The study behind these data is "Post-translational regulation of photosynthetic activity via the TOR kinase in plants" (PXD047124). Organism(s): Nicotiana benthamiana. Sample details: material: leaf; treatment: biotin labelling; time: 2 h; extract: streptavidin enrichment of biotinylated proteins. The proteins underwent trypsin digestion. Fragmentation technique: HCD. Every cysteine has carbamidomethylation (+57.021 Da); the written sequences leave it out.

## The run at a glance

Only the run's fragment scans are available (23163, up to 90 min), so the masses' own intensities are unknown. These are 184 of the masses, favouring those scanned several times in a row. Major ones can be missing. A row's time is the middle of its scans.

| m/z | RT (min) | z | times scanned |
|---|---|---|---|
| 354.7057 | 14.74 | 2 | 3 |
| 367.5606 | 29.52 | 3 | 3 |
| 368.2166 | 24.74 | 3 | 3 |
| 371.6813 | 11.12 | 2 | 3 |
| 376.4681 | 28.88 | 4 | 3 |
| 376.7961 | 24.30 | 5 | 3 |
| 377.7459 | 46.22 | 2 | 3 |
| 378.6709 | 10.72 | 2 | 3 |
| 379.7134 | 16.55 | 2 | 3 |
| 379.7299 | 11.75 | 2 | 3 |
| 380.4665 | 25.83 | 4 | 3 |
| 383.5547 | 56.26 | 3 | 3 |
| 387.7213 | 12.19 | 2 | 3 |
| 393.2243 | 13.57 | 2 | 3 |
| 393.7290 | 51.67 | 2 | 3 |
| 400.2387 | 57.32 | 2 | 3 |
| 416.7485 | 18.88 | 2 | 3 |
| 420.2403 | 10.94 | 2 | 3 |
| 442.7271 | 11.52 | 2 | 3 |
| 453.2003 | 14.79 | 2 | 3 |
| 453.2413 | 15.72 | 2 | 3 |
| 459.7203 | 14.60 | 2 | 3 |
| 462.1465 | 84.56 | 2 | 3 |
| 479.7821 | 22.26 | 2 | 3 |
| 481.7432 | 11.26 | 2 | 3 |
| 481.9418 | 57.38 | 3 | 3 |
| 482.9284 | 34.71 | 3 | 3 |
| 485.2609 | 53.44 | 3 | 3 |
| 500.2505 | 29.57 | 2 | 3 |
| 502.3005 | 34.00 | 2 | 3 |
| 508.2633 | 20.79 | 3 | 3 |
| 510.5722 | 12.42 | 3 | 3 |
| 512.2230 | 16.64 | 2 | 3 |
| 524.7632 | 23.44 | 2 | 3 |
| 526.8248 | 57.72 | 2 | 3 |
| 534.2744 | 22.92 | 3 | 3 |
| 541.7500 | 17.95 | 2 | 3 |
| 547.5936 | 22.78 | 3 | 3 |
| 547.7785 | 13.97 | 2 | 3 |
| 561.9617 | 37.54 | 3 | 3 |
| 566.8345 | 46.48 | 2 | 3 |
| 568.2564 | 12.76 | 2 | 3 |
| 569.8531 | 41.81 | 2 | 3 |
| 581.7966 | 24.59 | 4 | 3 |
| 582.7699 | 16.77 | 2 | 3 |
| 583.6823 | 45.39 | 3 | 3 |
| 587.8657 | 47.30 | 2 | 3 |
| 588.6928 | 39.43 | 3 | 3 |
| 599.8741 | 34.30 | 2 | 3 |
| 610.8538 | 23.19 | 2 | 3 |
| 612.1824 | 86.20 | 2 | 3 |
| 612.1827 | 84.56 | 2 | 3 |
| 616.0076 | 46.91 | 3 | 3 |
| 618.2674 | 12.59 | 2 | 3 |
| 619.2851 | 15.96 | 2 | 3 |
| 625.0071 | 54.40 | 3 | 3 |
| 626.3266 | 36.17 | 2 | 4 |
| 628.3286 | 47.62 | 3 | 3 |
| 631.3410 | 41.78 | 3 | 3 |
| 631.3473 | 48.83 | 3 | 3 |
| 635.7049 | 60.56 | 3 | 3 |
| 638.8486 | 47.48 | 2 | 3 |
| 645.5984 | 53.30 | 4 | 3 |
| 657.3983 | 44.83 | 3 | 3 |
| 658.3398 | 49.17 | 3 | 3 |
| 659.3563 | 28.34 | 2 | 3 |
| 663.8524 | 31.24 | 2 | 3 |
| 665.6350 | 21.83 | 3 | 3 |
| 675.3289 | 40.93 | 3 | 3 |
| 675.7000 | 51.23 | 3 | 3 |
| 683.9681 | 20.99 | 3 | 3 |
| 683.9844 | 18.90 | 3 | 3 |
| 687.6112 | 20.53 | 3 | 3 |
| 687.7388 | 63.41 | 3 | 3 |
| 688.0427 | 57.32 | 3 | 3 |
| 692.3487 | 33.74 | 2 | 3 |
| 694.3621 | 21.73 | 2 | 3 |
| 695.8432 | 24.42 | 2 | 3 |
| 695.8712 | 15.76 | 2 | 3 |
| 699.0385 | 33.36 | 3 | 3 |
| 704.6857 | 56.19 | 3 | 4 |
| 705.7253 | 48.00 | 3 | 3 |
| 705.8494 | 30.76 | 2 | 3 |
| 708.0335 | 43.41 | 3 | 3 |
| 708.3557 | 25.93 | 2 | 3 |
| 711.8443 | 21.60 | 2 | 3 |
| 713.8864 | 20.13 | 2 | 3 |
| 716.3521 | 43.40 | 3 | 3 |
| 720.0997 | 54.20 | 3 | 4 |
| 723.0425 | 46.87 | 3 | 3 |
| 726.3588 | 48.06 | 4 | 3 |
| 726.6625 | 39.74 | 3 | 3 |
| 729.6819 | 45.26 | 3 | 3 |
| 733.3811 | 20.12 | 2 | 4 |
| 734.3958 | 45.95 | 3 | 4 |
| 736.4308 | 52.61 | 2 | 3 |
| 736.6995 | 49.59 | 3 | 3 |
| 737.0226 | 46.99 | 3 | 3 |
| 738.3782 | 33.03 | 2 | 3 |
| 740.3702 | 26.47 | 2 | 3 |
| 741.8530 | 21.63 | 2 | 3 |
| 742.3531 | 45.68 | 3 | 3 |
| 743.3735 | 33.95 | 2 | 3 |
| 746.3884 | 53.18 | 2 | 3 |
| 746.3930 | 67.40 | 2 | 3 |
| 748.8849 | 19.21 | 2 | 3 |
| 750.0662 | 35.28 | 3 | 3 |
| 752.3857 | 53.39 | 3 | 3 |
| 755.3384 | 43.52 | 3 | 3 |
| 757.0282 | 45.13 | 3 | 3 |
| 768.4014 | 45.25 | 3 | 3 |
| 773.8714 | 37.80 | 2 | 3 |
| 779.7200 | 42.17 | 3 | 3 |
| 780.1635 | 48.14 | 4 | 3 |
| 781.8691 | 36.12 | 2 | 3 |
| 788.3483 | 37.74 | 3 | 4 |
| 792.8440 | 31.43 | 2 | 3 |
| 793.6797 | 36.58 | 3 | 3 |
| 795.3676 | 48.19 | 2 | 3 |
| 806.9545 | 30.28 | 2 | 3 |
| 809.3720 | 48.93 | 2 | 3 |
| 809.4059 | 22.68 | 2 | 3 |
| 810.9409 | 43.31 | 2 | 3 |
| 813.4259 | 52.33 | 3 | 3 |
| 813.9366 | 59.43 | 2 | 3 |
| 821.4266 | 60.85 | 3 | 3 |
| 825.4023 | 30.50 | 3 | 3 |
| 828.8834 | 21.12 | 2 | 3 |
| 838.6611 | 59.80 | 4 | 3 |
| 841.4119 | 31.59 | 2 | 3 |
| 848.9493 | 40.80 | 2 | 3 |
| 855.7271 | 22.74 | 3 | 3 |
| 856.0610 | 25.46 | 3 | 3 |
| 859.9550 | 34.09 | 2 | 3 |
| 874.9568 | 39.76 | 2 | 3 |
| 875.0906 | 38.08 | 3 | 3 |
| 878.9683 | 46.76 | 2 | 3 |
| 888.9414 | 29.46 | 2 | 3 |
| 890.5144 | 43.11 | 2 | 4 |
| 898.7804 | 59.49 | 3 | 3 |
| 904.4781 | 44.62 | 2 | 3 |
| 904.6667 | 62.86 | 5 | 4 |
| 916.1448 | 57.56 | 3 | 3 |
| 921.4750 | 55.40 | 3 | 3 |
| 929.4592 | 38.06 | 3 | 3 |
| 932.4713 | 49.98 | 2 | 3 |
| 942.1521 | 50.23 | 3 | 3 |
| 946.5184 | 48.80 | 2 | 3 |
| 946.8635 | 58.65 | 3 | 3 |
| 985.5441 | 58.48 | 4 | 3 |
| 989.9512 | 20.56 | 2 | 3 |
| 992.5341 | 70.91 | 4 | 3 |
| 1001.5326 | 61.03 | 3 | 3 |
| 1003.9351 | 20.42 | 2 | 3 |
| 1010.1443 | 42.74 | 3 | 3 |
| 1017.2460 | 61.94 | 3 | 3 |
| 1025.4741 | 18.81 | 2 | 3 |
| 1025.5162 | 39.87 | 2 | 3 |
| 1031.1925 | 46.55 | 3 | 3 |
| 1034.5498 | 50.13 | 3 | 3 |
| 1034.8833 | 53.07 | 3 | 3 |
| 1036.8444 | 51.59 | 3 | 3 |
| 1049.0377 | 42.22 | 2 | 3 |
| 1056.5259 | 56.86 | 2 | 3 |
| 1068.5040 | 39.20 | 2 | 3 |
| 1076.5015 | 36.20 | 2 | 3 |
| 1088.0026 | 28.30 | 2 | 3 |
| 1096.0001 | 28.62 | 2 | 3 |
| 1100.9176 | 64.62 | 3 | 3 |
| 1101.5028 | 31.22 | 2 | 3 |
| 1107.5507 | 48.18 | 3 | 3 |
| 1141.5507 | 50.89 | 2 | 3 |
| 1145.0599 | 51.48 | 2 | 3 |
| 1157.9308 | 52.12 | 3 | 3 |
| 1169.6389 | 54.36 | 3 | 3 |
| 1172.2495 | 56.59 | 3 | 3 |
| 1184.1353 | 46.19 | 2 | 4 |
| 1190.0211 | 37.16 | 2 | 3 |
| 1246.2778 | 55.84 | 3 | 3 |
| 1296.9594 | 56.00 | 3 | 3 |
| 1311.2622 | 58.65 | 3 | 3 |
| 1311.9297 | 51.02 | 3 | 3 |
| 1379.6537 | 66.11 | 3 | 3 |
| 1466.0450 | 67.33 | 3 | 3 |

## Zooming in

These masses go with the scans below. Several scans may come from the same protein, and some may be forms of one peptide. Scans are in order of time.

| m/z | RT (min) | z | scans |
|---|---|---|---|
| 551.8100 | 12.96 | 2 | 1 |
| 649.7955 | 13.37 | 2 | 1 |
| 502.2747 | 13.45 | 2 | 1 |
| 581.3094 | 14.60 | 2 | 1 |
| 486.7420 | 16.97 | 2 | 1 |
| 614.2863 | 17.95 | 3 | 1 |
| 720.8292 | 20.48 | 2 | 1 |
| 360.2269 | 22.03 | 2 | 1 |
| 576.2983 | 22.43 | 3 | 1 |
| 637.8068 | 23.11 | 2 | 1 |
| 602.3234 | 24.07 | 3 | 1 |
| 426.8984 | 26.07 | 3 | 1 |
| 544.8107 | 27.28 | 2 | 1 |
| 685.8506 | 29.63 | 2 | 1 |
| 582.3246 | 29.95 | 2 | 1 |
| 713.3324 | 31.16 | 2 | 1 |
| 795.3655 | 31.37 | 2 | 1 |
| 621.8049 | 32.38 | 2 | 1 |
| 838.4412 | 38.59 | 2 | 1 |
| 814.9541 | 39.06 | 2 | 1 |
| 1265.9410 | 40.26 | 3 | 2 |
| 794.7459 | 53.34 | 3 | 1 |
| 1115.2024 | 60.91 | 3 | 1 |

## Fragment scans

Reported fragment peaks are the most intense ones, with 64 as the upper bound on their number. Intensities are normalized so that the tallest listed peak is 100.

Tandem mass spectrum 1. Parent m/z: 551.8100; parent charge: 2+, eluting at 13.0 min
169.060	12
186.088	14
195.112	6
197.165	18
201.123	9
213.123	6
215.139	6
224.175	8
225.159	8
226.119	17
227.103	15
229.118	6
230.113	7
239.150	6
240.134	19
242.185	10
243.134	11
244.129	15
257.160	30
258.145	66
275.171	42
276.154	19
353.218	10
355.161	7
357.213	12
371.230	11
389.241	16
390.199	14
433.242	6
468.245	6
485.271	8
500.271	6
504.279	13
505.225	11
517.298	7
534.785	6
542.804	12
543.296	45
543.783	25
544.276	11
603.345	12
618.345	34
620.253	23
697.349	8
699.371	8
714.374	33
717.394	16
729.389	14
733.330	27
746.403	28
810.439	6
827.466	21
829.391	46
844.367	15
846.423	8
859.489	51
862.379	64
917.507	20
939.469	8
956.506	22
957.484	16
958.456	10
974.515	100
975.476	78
Sequences that fit:
1. KDIQTQLEK - 99%
Source protein: 60S ribosomal protein L3 (LOC104234946, A0A1U7XIX1, Nicotiana sylvestris)
Labelled peaks:
- internal DI-CO, 201.12
- internal LE-CO, 215.14
- b2-H2O, 226.12
- b2-NH3, 227.10
- internal DI, 229.12
- internal QT, 230.11
- internal LE, 243.13
- b2, 244.13
- y2-H2O, 258.15
- y2, 276.15
- b3, 357.21
- y3-H2O, 371.23
- y3, 389.24
- b4-NH3, 468.25
- b4, 485.27
- y4-NH3, 500.27
- y4, 517.30
- precursor-H2O++, 542.80
- precursor-NH3++, 543.30
- y5, 618.35
- b6-NH3, 697.35
- b6, 714.37
- y6, 746.40
- b7-NH3, 810.44
- b7, 827.47
- y7, 859.49
- b8, 956.51
- y8-NH3, 957.48
- y8, 974.52

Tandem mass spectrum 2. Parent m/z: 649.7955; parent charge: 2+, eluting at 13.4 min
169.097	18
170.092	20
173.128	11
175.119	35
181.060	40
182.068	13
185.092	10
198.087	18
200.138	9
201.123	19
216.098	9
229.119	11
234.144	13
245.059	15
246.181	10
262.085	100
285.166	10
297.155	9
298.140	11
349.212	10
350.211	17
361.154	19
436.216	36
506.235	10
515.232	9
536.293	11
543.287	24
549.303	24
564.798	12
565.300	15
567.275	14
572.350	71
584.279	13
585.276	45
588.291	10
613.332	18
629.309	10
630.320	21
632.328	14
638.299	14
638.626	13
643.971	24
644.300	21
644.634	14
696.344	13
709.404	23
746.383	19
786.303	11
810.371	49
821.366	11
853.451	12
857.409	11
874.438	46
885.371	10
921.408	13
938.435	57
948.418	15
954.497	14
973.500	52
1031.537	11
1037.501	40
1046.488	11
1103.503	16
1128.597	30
Sequences that fit:
1. NM(ox)VQNM(ox)LSSSR - 99%
Source protein: Cytochrome P450 77A1-like isoform X1 (LOC104228138, A0A1U7WJV8, Nicotiana sylvestris)
Labelled peaks:
- y1, 175.12
- b2-CH4SO, 198.09
- b2-NH3, 245.06
- b2, 262.09
- b3-CH4SO, 297.16
- b3, 361.15
- y4, 436.22
- y5, 549.30
- y6, 696.34
- y7-CH4SO, 746.38
- y7, 810.37
- y8-CH4SO, 874.44
- y8-NH3, 921.41
- y8, 938.44
- y9-CH4SO, 973.50
- y9, 1037.50
Likely also present: QSLGHGQHGSGSGQSPSPSR (3+), giving b2 216.10, y5 543.29, y6 630.32, y11 1046.49, y12 1103.50

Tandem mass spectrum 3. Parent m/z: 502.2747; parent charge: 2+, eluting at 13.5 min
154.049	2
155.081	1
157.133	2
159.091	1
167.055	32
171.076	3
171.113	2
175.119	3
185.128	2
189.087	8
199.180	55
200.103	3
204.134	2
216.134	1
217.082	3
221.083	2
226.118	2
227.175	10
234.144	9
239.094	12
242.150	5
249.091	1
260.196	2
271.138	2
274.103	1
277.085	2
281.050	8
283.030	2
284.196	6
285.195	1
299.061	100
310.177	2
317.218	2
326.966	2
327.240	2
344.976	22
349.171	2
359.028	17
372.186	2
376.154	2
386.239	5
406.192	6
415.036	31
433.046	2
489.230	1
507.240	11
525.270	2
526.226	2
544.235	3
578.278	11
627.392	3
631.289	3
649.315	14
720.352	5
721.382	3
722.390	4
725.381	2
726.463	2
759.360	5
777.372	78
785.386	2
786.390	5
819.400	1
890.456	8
Sequences that fit:
1. LIGAAATGDSK - 99%
Source protein: a variant or close relative of 14-3-3-like protein C (P93343, Nicotiana tabacum)
Labelled peaks:
- internal IG, 171.11
- a2, 199.18
- internal GAA, 200.10
- y2-H2O, 216.13
- b2, 227.18
- y2, 234.14
- internal IGA, 242.15
- internal GAAA, 271.14
- internal TGD, 274.10
- b3, 284.20
- y3, 349.17
- y4, 406.19
- y5-H2O, 489.23
- y5, 507.24
- y6, 578.28
- y7, 649.32
- y8, 720.35
- y9-H2O, 759.36
- y9, 777.37
- y10, 890.46

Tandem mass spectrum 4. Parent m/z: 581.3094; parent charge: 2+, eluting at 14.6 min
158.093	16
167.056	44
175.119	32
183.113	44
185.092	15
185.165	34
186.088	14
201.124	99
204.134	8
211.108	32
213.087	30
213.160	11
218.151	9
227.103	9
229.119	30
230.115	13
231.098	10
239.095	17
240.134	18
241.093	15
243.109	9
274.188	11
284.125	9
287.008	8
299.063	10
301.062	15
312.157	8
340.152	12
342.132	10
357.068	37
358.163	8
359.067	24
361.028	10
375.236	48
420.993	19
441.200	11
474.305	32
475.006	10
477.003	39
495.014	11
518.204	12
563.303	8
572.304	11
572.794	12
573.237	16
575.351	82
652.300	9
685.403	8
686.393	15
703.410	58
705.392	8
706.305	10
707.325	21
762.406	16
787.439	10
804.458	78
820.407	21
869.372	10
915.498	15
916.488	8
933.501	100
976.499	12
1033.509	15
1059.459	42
Sequences that fit:
1. EVETQTVTVR - 99%
Source protein: threonine--tRNA ligase (LOC104241980, A0A1U7Y022, Nicotiana sylvestris)
Labelled peaks:
- y1-NH3, 158.09
- y1, 175.12
- a2, 201.12
- b2-H2O, 211.11
- internal ET-H2O, 213.09
- b2, 229.12
- internal TQ, 230.12
- internal ET, 231.10
- y2, 274.19
- b3-H2O, 340.15
- b3, 358.16
- y3, 375.24
- b4-H2O, 441.20
- y4, 474.31
- precursor-H2O++, 572.30
- precursor-NH3++, 572.79
- y5, 575.35
- y6-H2O, 685.40
- y6, 703.41
- y7-NH3, 787.44
- y7, 804.46
- y8-H2O, 915.50
- y8, 933.50

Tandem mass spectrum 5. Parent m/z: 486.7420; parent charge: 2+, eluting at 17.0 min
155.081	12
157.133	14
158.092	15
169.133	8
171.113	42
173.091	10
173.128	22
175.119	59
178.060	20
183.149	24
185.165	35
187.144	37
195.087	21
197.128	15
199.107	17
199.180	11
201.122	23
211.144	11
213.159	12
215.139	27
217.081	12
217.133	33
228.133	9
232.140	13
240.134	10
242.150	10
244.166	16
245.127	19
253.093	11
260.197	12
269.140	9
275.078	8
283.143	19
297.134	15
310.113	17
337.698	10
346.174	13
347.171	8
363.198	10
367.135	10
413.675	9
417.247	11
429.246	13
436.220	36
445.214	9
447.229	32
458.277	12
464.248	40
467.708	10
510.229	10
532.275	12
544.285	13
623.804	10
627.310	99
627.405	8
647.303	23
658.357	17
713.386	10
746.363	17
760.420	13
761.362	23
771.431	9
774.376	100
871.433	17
Sequences that fit:
1. TPFYTSTR - 99%
Source protein: BAG family molecular chaperone regulator 7 (LOC104242761, A0A1U7XVV9, Nicotiana sylvestris)
Labelled peaks:
- y1-NH3, 158.09
- a2, 171.11
- y1, 175.12
- b2, 199.11
- b3, 346.17
- y3, 363.20
- y7++, 436.22
- y4, 464.25
- y5, 627.31
- y6, 774.38
- y7, 871.43
Likely also present: IVKEENVDDIER (3+), giving b2 213.16, y3 417.25, y4 532.28, y5 647.30, b6 713.39, y6 746.36

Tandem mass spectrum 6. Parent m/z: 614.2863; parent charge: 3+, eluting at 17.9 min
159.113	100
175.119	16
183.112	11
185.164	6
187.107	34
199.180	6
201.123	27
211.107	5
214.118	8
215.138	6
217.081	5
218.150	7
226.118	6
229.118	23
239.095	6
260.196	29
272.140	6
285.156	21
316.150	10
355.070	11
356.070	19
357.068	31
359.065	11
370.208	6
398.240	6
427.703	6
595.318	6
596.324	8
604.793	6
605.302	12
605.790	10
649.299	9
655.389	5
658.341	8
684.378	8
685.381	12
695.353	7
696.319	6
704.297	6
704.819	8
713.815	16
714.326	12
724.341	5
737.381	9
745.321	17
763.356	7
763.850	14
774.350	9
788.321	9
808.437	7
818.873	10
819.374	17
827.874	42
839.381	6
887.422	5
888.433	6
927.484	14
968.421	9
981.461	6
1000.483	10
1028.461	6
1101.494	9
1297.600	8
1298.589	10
Sequences that fit:
1. SVEVESNKEDEYGDLK - 99%
Source protein: Uncharacterized protein LOC107767517 (LOC107767517, A0AC58SZY7, Nicotiana tabacum)
Labelled peaks:
- a2, 159.11
- b2, 187.11
- internal VE-CO, 201.12
- internal VE-H2O, 211.11
- internal ES, 217.08
- internal VE, 229.12
- y2, 260.20
- b3, 316.15
- y5, 595.32
- y10++, 605.79
- y11++, 649.30
- y12-H2O++, 704.82
- y12++, 713.82
- y6, 724.34
- y13++, 763.36
- y14-H2O++, 818.87
- y14-NH3++, 819.37
- y14++, 827.87
- y7, 839.38
- y8, 968.42
- y11, 1297.60

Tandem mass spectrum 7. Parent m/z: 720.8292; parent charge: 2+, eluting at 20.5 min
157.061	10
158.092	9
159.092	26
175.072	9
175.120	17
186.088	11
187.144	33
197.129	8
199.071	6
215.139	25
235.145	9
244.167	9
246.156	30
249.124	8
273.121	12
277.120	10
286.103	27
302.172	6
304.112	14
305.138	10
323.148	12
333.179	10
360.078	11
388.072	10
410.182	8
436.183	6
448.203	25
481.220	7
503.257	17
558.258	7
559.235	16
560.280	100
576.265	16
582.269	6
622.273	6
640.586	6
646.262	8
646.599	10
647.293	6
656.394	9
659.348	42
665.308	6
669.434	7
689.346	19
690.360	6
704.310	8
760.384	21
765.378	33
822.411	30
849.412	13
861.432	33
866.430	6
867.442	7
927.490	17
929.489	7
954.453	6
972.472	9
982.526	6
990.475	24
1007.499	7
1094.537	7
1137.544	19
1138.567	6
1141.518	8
Sequences that fit:
1. SSEFETAIQN(deam)GEK - 98%
Source protein: LOW QUALITY PROTEIN: protein transport protein SEC31 homolog B-like (LOC107774522, A0A1S3YC29, Nicotiana tabacum)
Labelled peaks:
- b2-H2O, 157.06
- b2, 175.07
- b3-H2O, 286.10
- b3, 304.11
- y3, 333.18
- y4, 448.20
- y5-H2O, 558.26
- y5-NH3, 559.24
- y5, 576.27
- y6, 689.35
- y7, 760.38
- y8, 861.43
- y9-H2O, 972.47
- y9, 990.48
- y10, 1137.54

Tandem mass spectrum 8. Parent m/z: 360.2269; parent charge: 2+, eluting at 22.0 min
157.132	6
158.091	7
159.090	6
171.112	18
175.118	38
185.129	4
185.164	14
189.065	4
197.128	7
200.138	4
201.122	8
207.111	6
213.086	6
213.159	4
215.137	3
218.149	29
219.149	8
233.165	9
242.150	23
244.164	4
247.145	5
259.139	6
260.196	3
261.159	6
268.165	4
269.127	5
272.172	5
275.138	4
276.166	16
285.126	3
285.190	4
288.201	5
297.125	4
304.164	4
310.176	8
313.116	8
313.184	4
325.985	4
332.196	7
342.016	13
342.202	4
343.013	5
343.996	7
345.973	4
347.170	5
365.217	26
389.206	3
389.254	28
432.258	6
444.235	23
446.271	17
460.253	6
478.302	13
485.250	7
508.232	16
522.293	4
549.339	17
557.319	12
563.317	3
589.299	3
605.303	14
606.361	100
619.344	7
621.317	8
Sequences that fit:
1. LGALFAK - 99%
Source protein: LOW QUALITY PROTEIN: protein transport protein SEC31 homolog B-like (LOC107774522, A0A1S3YC29, Nicotiana tabacum)
Labelled peaks:
- b2, 171.11
- y2-H2O, 200.14
- y2-NH3, 201.12
- y2, 218.15
- b3, 242.15
- internal ALF, 332.20
- y3, 365.22
- y4, 478.30
- y5, 549.34
- y6, 606.36

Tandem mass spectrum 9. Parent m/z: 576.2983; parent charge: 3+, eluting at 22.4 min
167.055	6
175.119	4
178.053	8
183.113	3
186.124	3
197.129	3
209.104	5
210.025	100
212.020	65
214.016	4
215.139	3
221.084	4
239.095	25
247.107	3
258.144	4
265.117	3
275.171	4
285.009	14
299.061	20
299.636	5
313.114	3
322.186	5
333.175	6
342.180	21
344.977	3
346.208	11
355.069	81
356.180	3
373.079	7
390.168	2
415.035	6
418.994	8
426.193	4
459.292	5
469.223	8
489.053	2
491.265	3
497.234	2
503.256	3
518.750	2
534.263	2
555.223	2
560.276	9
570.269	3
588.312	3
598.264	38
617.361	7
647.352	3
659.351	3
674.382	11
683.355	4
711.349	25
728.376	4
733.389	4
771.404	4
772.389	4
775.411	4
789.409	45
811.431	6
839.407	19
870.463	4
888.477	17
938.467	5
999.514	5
Sequences that fit:
1. AHLM(ox)EIQVN(deam)GGTIAQK - 99%
Source protein: 60S ribosomal protein L3 (LOC104234946, A0A1U7XIX1, Nicotiana sylvestris)
Labelled peaks:
- b2, 209.10
- y2-NH3, 258.14
- y2, 275.17
- b5++, 299.64
- b3, 322.19
- y3, 346.21
- b6++, 356.18
- internal LM(ox)E, 390.17
- y4, 459.29
- b4, 469.22
- internal LM(ox)EI, 503.26
- b5-CH4SO, 534.26
- a5, 570.27
- b5, 598.26
- y6, 617.36
- b6-CH4SO, 647.35
- y7, 674.38
- a6, 683.36
- b6, 711.35
- y8-H2O, 771.40
- y8-NH3, 772.39
- b7-CH4SO, 775.41
- y8, 789.41
- b7, 839.41
- y9-H2O, 870.46
- y9, 888.48
- b8, 938.47
- y10-NH3, 999.51

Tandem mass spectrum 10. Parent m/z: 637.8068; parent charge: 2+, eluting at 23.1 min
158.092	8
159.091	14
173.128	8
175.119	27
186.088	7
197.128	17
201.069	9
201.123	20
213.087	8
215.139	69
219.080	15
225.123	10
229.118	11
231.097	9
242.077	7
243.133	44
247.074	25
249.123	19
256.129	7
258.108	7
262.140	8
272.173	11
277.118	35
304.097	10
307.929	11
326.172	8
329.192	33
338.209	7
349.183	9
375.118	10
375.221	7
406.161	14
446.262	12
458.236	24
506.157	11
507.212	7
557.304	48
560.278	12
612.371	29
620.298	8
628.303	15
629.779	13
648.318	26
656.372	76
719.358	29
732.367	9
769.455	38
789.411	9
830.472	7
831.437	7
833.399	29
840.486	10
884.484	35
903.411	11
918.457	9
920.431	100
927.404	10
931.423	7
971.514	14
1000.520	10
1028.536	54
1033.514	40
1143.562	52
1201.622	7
Sequences that fit:
1. MDGSDIVVEGPR - 99%
Source protein: PGR5-like protein 1A, chloroplastic (LOC104225944, A0A1U7WFU0, Nicotiana sylvestris)
Labelled peaks:
- y1-NH3, 158.09
- y1, 175.12
- a2, 219.08
- b2, 247.07
- y2, 272.17
- b3, 304.10
- y3, 329.19
- y4, 458.24
- b5, 506.16
- y5, 557.30
- y6, 656.37
- y7, 769.46
- y8, 884.48
- y9, 971.51
- y10, 1028.54
- y11, 1143.56

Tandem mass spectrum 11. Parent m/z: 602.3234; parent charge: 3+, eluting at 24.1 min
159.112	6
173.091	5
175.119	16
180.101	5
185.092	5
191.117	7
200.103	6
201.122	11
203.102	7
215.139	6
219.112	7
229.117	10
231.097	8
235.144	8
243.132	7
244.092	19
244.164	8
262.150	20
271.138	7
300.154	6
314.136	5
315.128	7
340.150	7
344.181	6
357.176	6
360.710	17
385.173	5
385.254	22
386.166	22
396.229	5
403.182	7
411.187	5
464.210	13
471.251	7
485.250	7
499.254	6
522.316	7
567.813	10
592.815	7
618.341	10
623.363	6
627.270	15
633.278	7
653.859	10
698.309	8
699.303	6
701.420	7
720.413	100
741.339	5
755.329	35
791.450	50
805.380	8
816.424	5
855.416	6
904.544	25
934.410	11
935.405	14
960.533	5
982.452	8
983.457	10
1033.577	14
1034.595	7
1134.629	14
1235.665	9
Sequences that fit:
1. AAQDIATTELAPTHPIR - 99%
Source protein: 14-3-3-like protein C (P93343, Nicotiana tabacum)
Labelled peaks:
- internal AT, 173.09
- y1, 175.12
- internal TT-H2O, 185.09
- internal AQ, 200.10
- internal DI-CO, 201.12
- internal TT, 203.10
- internal EL-CO, 215.14
- internal DI, 229.12
- internal TE, 231.10
- internal EL, 243.13
- internal QD, 244.09
- b3, 271.14
- internal DIA, 300.15
- internal AQD, 315.13
- internal TEL, 344.18
- internal QDI, 357.18
- y6++, 360.71
- y3, 385.25
- b4, 386.17
- y7++, 396.23
- internal ATTE, 403.18
- b5, 499.25
- y4, 522.32
- y10++, 567.81
- y11++, 618.34
- y5, 623.36
- y12++, 653.86
- y6, 720.41
- y7, 791.45
- y8, 904.54
- y9, 1033.58
- y10, 1134.63
- y11, 1235.67

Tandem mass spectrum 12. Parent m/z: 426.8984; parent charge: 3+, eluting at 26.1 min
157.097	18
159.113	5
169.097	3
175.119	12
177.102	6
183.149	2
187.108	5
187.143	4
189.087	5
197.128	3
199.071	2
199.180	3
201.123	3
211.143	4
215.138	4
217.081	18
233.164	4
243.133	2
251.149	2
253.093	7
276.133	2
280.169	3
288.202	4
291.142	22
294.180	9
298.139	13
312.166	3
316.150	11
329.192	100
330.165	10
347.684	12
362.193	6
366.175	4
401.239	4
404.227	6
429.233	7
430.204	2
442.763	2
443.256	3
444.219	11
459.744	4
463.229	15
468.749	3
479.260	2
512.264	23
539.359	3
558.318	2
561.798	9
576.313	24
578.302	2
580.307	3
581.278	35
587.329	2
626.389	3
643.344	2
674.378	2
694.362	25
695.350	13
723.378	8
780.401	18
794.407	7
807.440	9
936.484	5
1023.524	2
Sequences that fit:
1. GVVSEIIHDPGR - 99%
Source protein: 60S ribosomal protein L8-like (LOC104236908, A0A1U7XAY0, Nicotiana sylvestris)
Labelled peaks:
- b2, 157.10
- internal VS-CO, 159.11
- internal VS-H2O, 169.10
- y1, 175.12
- internal VS, 187.11
- internal SE-CO, 189.09
- internal SE-H2O, 199.07
- internal EI-CO, 215.14
- internal SE, 217.08
- internal EI, 243.13
- internal IH, 251.15
- internal HD, 253.09
- y5++, 291.14
- internal VSE-H2O, 298.14
- y3-NH3, 312.17
- internal VSE, 316.15
- y3, 329.19
- internal SEI, 330.17
- y6++, 347.68
- internal IHD, 366.18
- y7++, 404.23
- internal VSEI, 429.23
- y4, 444.22
- y8-H2O++, 459.74
- internal IHDP, 463.23
- y8++, 468.75
- internal IIHD, 479.26
- y9++, 512.26
- y10++, 561.80
- y5, 581.28
- y6, 694.36
- y7, 807.44
- y8, 936.48
- y9, 1023.52

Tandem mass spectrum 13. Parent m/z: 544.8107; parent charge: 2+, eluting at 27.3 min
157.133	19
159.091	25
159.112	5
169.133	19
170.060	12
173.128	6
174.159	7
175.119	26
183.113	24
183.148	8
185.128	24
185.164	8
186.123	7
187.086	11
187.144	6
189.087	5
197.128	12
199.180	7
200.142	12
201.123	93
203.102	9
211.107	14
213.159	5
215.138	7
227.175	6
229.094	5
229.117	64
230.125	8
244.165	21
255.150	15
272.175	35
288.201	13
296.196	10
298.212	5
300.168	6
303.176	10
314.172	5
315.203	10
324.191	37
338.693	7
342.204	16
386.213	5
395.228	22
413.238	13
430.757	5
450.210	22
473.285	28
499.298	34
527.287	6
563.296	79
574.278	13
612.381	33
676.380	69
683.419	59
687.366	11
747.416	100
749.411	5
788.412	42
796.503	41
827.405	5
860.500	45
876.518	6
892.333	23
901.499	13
Sequences that fit:
1. EVIAILM(ox)QR - 99%
Source protein: 40S ribosomal protein S4 (LOC104240848, A0A1U7Y472, Nicotiana sylvestris)
Labelled peaks:
- internal IA-CO, 157.13
- y1, 175.12
- internal IA, 185.13
- internal VI-CO, 185.16
- internal IL-CO, 199.18
- a2, 201.12
- b2-H2O, 211.11
- internal VI, 213.16
- internal IL, 227.18
- b2, 229.12
- internal IAI, 298.21
- y2, 303.18
- b3-H2O, 324.19
- y5++, 338.69
- b3, 342.20
- y3-CH4SO, 386.21
- b4-H2O, 395.23
- b4, 413.24
- y7++, 430.76
- y3, 450.21
- y4-CH4SO, 499.30
- y4, 563.30
- y5-CH4SO, 612.38
- y5, 676.38
- y6-CH4SO, 683.42
- y6, 747.42
- y7-CH4SO, 796.50
- y7, 860.50

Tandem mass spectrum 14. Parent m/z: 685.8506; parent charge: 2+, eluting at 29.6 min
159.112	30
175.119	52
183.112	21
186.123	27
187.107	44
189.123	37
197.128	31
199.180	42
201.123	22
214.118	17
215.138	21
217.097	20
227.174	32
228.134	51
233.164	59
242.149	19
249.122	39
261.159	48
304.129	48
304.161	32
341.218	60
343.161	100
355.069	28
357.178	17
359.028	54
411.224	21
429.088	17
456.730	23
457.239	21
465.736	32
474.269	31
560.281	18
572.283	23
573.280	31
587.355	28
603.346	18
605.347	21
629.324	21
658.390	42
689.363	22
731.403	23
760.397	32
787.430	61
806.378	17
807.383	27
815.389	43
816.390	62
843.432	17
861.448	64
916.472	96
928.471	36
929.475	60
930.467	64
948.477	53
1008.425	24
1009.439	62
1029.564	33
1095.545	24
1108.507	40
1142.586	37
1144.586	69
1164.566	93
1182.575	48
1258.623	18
Sequences that fit:
1. KFVENAATSFSVA - 98%
Source protein: 23 kDa subunit of oxygen evolving system of photosystem II (LOC104217148, A0A1U7VUM0, Nicotiana sylvestris)
Labelled peaks:
- y2, 189.12
- b9-H2O++, 465.74
- b6, 689.36
- b7, 760.40
- b8-H2O, 843.43
- b8, 861.45
- b9-H2O, 930.47
- b9, 948.48
- b10, 1095.55
- b11-H2O, 1164.57
- b11, 1182.58
Likely also present: LNDLEEALQQAK (2+), giving b2 228.13, b3 343.16, y4 474.27, y6 658.39, y7 787.43, y8 916.47, y10 1144.59, y11 1258.62

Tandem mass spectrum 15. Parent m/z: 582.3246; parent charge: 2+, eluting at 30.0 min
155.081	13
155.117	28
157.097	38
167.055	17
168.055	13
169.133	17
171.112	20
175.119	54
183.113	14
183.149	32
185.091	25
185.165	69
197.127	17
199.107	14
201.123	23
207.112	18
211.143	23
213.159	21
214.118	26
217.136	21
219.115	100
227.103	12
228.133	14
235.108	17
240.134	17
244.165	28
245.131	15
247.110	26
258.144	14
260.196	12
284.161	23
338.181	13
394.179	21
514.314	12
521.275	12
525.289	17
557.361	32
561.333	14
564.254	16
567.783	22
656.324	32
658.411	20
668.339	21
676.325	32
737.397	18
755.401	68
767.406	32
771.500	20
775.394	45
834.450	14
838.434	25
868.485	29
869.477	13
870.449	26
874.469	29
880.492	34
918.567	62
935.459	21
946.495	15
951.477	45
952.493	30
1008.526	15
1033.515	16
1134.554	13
Sequences that fit:
1. SPVIVFNYPK - 90%
Source protein: a variant or close relative of asparagine--tRNA ligase (LOC104216951, A0A1U7VGB4, Nicotiana sylvestris)
Labelled peaks:
- a2, 157.10
- b2, 185.09
- y2, 244.17
- b3, 284.16
- y4, 521.28
- y5, 668.34
- y6, 767.41
- y7, 880.49

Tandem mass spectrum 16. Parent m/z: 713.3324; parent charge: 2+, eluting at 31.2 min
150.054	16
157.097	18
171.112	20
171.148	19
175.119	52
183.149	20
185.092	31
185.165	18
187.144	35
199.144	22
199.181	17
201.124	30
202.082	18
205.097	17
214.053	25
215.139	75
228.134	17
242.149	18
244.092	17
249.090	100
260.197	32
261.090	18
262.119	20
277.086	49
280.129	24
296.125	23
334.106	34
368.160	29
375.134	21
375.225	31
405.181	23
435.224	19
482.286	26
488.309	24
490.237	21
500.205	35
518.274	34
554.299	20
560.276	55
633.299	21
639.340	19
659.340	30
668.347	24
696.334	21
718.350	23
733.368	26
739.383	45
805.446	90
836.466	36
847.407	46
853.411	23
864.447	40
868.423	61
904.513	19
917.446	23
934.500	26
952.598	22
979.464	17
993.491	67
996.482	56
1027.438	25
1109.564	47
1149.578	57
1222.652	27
Sequences that fit:
1. M(ox)EGVENFDIDLK - 99%
Source protein: Copper transport protein ATX1 isoform X1 (LOC104230148, A0A1U7WV43, Nicotiana sylvestris)
Labelled peaks:
- a2, 249.09
- y2, 260.20
- b2, 277.09
- b3, 334.11
- y3, 375.23
- y4, 488.31
- y7, 864.45
- y8, 993.49
- y10, 1149.58

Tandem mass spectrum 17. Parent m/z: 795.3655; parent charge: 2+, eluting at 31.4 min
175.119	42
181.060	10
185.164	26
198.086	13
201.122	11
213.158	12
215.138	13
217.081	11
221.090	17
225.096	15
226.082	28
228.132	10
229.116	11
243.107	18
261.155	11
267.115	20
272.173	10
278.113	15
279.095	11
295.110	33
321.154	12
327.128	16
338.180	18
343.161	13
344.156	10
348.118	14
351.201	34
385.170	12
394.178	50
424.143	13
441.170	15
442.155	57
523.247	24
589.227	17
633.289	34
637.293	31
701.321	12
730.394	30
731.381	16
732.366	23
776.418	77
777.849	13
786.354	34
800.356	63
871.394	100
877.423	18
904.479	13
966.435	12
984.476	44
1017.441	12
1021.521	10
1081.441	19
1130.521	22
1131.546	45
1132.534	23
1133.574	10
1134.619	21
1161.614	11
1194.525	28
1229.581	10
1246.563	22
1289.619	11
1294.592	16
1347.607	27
Sequences that fit:
1. QNTDFLAYNGDGFK - 99%
Source protein: 23 kDa subunit of oxygen evolving system of photosystem II (LOC104217148, A0A1U7VUM0, Nicotiana sylvestris)
Labelled peaks:
- internal TD, 217.08
- b2-H2O, 225.10
- b2-NH3, 226.08
- b2, 243.11
- internal YN, 278.11
- b3-NH3, 327.13
- b3, 344.16
- y3, 351.20
- b4-H2O, 441.17
- b4-NH3, 442.16
- y5, 523.25
- b5-NH3, 589.23
- y6, 637.29
- b6-H2O, 701.32
- precursor-H2O++, 786.35
- y7, 800.36
- y8, 871.39
- y9, 984.48
- y10, 1131.55
- y11, 1246.56
- y12, 1347.61

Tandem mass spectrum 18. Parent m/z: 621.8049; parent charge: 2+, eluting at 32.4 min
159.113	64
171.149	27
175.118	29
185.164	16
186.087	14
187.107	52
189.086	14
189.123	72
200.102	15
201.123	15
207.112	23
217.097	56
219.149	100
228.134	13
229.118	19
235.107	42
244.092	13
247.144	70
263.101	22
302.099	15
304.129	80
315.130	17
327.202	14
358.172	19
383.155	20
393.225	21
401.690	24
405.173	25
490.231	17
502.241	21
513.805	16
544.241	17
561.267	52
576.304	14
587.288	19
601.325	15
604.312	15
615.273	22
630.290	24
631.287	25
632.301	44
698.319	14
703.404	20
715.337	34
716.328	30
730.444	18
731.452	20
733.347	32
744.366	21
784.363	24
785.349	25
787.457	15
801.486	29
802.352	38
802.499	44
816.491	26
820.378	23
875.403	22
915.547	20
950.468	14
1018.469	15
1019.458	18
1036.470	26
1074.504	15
Compared with scan 14, the neutral mass is about 128.09 Da lighter. The peaks in common include that scan's y2. Shifted by that mass: that scan's b6 to 561.27 (b5 here), b7 to 632.30 (b6 here), b8 to 733.35 (b7 here), b9 to 820.38 (b8 here).
Sequences that fit:
1. FVENAATSFSVA - 99%
Source protein: 23 kDa subunit of oxygen evolving system of photosystem II (LOC104217148, A0A1U7VUM0, Nicotiana sylvestris)
Labelled peaks:
- y2, 189.12
- a2, 219.15
- b2, 247.14
- internal ENA, 315.13
- b3-H2O, 358.17
- b4, 490.23
- b5-NH3, 544.24
- b5, 561.27
- a6, 604.31
- b6-NH3, 615.27
- b6, 632.30
- b7-H2O, 715.34
- b7-NH3, 716.33
- b7, 733.35
- b8, 820.38
- b10-H2O, 1036.47
Likely also present: FDEGLTEAQMIEHMSK (3+), giving b2 263.10, y4 502.24, y5 631.29, y6 744.37, y9 1074.50

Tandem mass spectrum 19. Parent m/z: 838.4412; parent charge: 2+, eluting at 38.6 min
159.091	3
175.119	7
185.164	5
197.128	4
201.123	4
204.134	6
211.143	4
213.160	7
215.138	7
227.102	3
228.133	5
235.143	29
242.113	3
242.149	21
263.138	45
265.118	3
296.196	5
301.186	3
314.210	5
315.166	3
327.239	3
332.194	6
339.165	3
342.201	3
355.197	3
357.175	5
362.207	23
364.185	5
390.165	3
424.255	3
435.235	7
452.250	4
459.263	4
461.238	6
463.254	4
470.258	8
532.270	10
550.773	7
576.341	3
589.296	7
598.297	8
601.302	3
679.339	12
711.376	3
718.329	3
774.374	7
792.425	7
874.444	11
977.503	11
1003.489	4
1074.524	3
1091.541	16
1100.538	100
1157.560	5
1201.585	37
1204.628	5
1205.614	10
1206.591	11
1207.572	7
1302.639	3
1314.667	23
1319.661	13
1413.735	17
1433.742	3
Sequences that fit:
1. YVVLTPEYIYPYR - 99%
Source protein: Pyrophosphate--fructose 6-phosphate 1-phosphotransferase subunit beta (LOC107780108, A0A1S3YUZ1, Nicotiana tabacum)
Labelled peaks:
- y1, 175.12
- internal VL-CO, 185.16
- internal LT-H2O, 197.13
- internal VL, 213.16
- internal LT, 215.14
- internal PE, 227.10
- a2, 235.14
- b2, 263.14
- b3, 362.21
- internal PEY, 390.17
- y3, 435.24
- y8++, 550.77
- b5, 576.34
- y4, 598.30
- y9++, 601.30
- y5, 711.38
- y6, 874.44
- y7, 1003.49
- y8, 1100.54
- y9, 1201.59
- y10, 1314.67
- y11, 1413.74

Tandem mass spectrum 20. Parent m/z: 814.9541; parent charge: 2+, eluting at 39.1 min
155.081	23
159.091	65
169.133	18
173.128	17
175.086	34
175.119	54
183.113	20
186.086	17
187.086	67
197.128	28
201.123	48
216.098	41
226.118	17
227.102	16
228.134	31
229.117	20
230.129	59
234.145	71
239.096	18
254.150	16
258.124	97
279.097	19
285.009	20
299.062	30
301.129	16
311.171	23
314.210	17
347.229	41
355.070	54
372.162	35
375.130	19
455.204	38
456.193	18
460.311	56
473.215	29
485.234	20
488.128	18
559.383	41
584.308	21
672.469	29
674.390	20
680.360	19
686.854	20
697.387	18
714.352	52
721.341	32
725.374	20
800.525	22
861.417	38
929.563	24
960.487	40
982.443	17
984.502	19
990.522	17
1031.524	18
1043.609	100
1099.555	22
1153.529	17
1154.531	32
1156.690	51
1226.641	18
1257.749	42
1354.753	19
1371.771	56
Sequences that fit:
1. AWNTLNEQIVLLSK - 99%
Source protein: 26S proteasome non-ATPase regulatory subunit 12 homolog A-like (LOC104230021, A0A1U7WUS5, Nicotiana sylvestris)
Labelled peaks:
- imm(W), 159.09
- internal LS-CO, 173.13
- internal LS-H2O, 183.11
- internal LS, 201.12
- internal NT, 216.10
- internal LN, 228.13
- a2, 230.13
- y2, 234.15
- b2, 258.12
- internal WN, 301.13
- internal LLS, 314.21
- y3, 347.23
- b3, 372.16
- b4-H2O, 455.20
- b4-NH3, 456.19
- y4, 460.31
- b4, 473.22
- internal LNEQ, 485.23
- y5, 559.38
- y6, 672.47
- y7, 800.53
- y8, 929.56
- y9, 1043.61
- y10, 1156.69
- y11, 1257.75
- y12-NH3, 1354.75
- y12, 1371.77

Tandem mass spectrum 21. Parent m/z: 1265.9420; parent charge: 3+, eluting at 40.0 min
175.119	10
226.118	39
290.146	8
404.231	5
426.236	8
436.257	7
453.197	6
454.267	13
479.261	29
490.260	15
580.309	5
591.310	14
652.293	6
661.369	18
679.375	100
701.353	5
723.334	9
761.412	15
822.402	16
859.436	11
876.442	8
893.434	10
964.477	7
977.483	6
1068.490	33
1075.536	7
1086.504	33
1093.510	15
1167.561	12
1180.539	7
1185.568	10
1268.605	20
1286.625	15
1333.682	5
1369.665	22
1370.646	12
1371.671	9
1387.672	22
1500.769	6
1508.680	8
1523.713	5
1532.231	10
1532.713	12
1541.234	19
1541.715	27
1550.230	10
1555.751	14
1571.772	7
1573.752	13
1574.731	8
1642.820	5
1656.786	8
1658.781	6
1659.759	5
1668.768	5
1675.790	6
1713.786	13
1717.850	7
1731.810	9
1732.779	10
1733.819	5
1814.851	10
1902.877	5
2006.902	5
Sequences that fit: no confident match

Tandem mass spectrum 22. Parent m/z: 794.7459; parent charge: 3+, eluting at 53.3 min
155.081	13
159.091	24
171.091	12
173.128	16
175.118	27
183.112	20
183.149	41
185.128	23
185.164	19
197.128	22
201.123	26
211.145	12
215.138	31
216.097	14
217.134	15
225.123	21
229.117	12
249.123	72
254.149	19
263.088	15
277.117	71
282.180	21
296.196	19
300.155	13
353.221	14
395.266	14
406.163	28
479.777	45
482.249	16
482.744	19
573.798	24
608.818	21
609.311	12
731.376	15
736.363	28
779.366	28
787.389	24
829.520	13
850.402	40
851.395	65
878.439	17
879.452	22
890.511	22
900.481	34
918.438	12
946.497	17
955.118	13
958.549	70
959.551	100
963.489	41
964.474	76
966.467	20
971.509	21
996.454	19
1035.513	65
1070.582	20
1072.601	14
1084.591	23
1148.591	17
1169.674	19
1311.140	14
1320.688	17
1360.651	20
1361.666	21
Sequences that fit:
1. FEEYPLALVTALALDNM(ox)QSIK - 99%
Source protein: a variant or close relative of 26S proteasome non-ATPase regulatory subunit 2 homolog (LOC104242380, A0A1U7Y8Z4, Nicotiana sylvestris)
Labelled peaks:
- a2, 249.12
- b2, 277.12
- internal PLA, 282.18
- internal ALD, 300.16
- internal PLAL, 395.27
- b3, 406.16
- y8++, 482.74
- y6, 736.36
- b6, 779.37
- b7, 850.40
- y7, 851.40
- y8-CH4SO, 900.48
- b8, 963.49
- y8, 964.47
- y9, 1035.51
- y10, 1148.59
- y12, 1320.69

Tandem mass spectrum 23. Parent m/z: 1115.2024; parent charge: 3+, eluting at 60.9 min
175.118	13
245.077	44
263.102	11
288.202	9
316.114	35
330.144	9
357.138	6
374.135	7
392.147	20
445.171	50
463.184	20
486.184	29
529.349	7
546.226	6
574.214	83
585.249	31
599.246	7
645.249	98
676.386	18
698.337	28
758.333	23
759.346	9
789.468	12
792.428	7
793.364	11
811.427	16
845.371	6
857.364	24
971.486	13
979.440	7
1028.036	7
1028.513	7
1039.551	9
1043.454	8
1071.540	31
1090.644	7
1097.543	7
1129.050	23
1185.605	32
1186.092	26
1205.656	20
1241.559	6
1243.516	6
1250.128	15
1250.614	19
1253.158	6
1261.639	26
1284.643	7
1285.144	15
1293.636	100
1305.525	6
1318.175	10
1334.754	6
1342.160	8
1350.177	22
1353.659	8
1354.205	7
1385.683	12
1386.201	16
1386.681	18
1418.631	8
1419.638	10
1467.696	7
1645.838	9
Sequences that fit:
1. (pyro)-QAFDEAISELDSLNEDSYKDSTLIM(ox)QLLR - 99%
Source protein: a variant or close relative of 14-3-3-like protein C (P93343, Nicotiana tabacum)
Labelled peaks:
- y1, 175.12
- internal DE, 245.08
- internal FD, 263.10
- y2, 288.20
- internal DEA, 316.11
- b3, 330.14
- internal FDE-H2O, 374.14
- internal FDE, 392.15
- b4, 445.17
- internal AFDE, 463.18
- y4, 529.35
- b5, 574.21
- b6, 645.25
- y5, 676.39
- b7, 758.33
- y6, 789.47
- y13++, 792.43
- b8, 845.37
- y16++, 971.49
- y17++, 1028.04
- y18++, 1071.54
- y9, 1090.64
- y19++, 1129.05
- y20++, 1185.61
- y10, 1205.66
- y21++, 1250.13
- y22-CH4SO++, 1261.64
- y22-H2O++, 1284.64
- y22-NH3++, 1285.14
- y22++, 1293.64
- y23-CH4SO++, 1318.18
- y23++, 1350.18
- y24++, 1385.68

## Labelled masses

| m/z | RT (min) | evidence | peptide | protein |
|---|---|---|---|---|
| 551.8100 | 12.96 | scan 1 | KDIQTQLEK | 60S ribosomal protein L3 (A0A1U7XIX1) |
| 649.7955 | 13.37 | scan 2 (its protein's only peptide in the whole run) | NM(ox)VQNM(ox)LSSSR | Cytochrome P450 77A1-like isoform X1 (A0A1U7WJV8) (rests on one peptide) |
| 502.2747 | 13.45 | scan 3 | LIGAAATGDSK | a variant or close relative of 14-3-3-like protein C (P93343) |
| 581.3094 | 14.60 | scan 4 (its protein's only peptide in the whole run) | EVETQTVTVR | threonine--tRNA ligase (A0A1U7Y022) (rests on one peptide) |
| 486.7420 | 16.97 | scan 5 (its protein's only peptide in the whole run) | TPFYTSTR | BAG family molecular chaperone regulator 7 (A0A1U7XVV9) (rests on one peptide) |
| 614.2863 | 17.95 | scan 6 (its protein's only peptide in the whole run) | SVEVESNKEDEYGDLK | Uncharacterized protein LOC107767517 (A0AC58SZY7) (rests on one peptide) |
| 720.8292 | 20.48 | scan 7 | SSEFETAIQN(deam)GEK | LOW QUALITY PROTEIN: protein transport protein SEC31 homolog B-like (A0A1S3YC29) |
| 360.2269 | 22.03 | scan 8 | LGALFAK | LOW QUALITY PROTEIN: protein transport protein SEC31 homolog B-like (A0A1S3YC29) |
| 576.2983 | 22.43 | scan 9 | AHLM(ox)EIQVN(deam)GGTIAQK | 60S ribosomal protein L3 (A0A1U7XIX1) |
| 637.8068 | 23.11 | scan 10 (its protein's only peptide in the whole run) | MDGSDIVVEGPR | PGR5-like protein 1A, chloroplastic (A0A1U7WFU0) (rests on one peptide) |
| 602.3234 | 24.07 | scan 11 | AAQDIATTELAPTHPIR | 14-3-3-like protein C (P93343) |
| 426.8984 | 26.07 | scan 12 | GVVSEIIHDPGR | 60S ribosomal protein L8-like (A0A1U7XAY0) |
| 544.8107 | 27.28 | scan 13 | EVIAILM(ox)QR | 40S ribosomal protein S4 (A0A1U7Y472) |
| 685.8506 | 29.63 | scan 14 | KFVENAATSFSVA | 23 kDa subunit of oxygen evolving system of photosystem II (A0A1U7VUM0) |
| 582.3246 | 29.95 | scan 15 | SPVIVFNYPK | a variant or close relative of asparagine--tRNA ligase (A0A1U7VGB4) |
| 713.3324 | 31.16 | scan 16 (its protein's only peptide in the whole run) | M(ox)EGVENFDIDLK | Copper transport protein ATX1 isoform X1 (A0A1U7WV43) (rests on one peptide) |
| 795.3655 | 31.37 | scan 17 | QNTDFLAYNGDGFK | 23 kDa subunit of oxygen evolving system of photosystem II (A0A1U7VUM0) |
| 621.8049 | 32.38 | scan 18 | FVENAATSFSVA | 23 kDa subunit of oxygen evolving system of photosystem II (A0A1U7VUM0) |
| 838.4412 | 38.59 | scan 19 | YVVLTPEYIYPYR | Pyrophosphate--fructose 6-phosphate 1-phosphotransferase subunit beta (A0A1S3YUZ1) |
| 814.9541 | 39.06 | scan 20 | AWNTLNEQIVLLSK | 26S proteasome non-ATPase regulatory subunit 12 homolog A-like (A0A1U7WUS5) |
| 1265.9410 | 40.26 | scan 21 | unknown | - |
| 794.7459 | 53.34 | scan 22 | FEEYPLALVTALALDNM(ox)QSIK | a variant or close relative of 26S proteasome non-ATPase regulatory subunit 2 homolog (A0A1U7Y8Z4) |
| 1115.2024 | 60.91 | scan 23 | (pyro)-QAFDEAISELDSLNEDSYKDSTLIM(ox)QLLR | a variant or close relative of 14-3-3-like protein C (P93343) |

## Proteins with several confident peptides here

- Scans 1 and 9: 2 peptides of 60S ribosomal protein L3 (LOC104234946, A0A1U7XIX1, Nicotiana sylvestris). These scans cover residues 144-152 and 179-194 of its 389 residues.
- Scans 3, 11 and 23: 3 peptides of 14-3-3-like protein C (P93343, Nicotiana tabacum) or of its close relatives.
- Scans 7 and 8: 2 peptides of LOW QUALITY PROTEIN: protein transport protein SEC31 homolog B-like (LOC107774522, A0A1S3YC29, Nicotiana tabacum). These scans cover residues 407-419 and 1062-1068 of its 1130 residues.
- Scans 14, 17 and 18: 3 peptides of 23 kDa subunit of oxygen evolving system of photosystem II (LOC104217148, A0A1U7VUM0, Nicotiana sylvestris). These scans cover residues 96-109 and 256-268 of its 268 residues.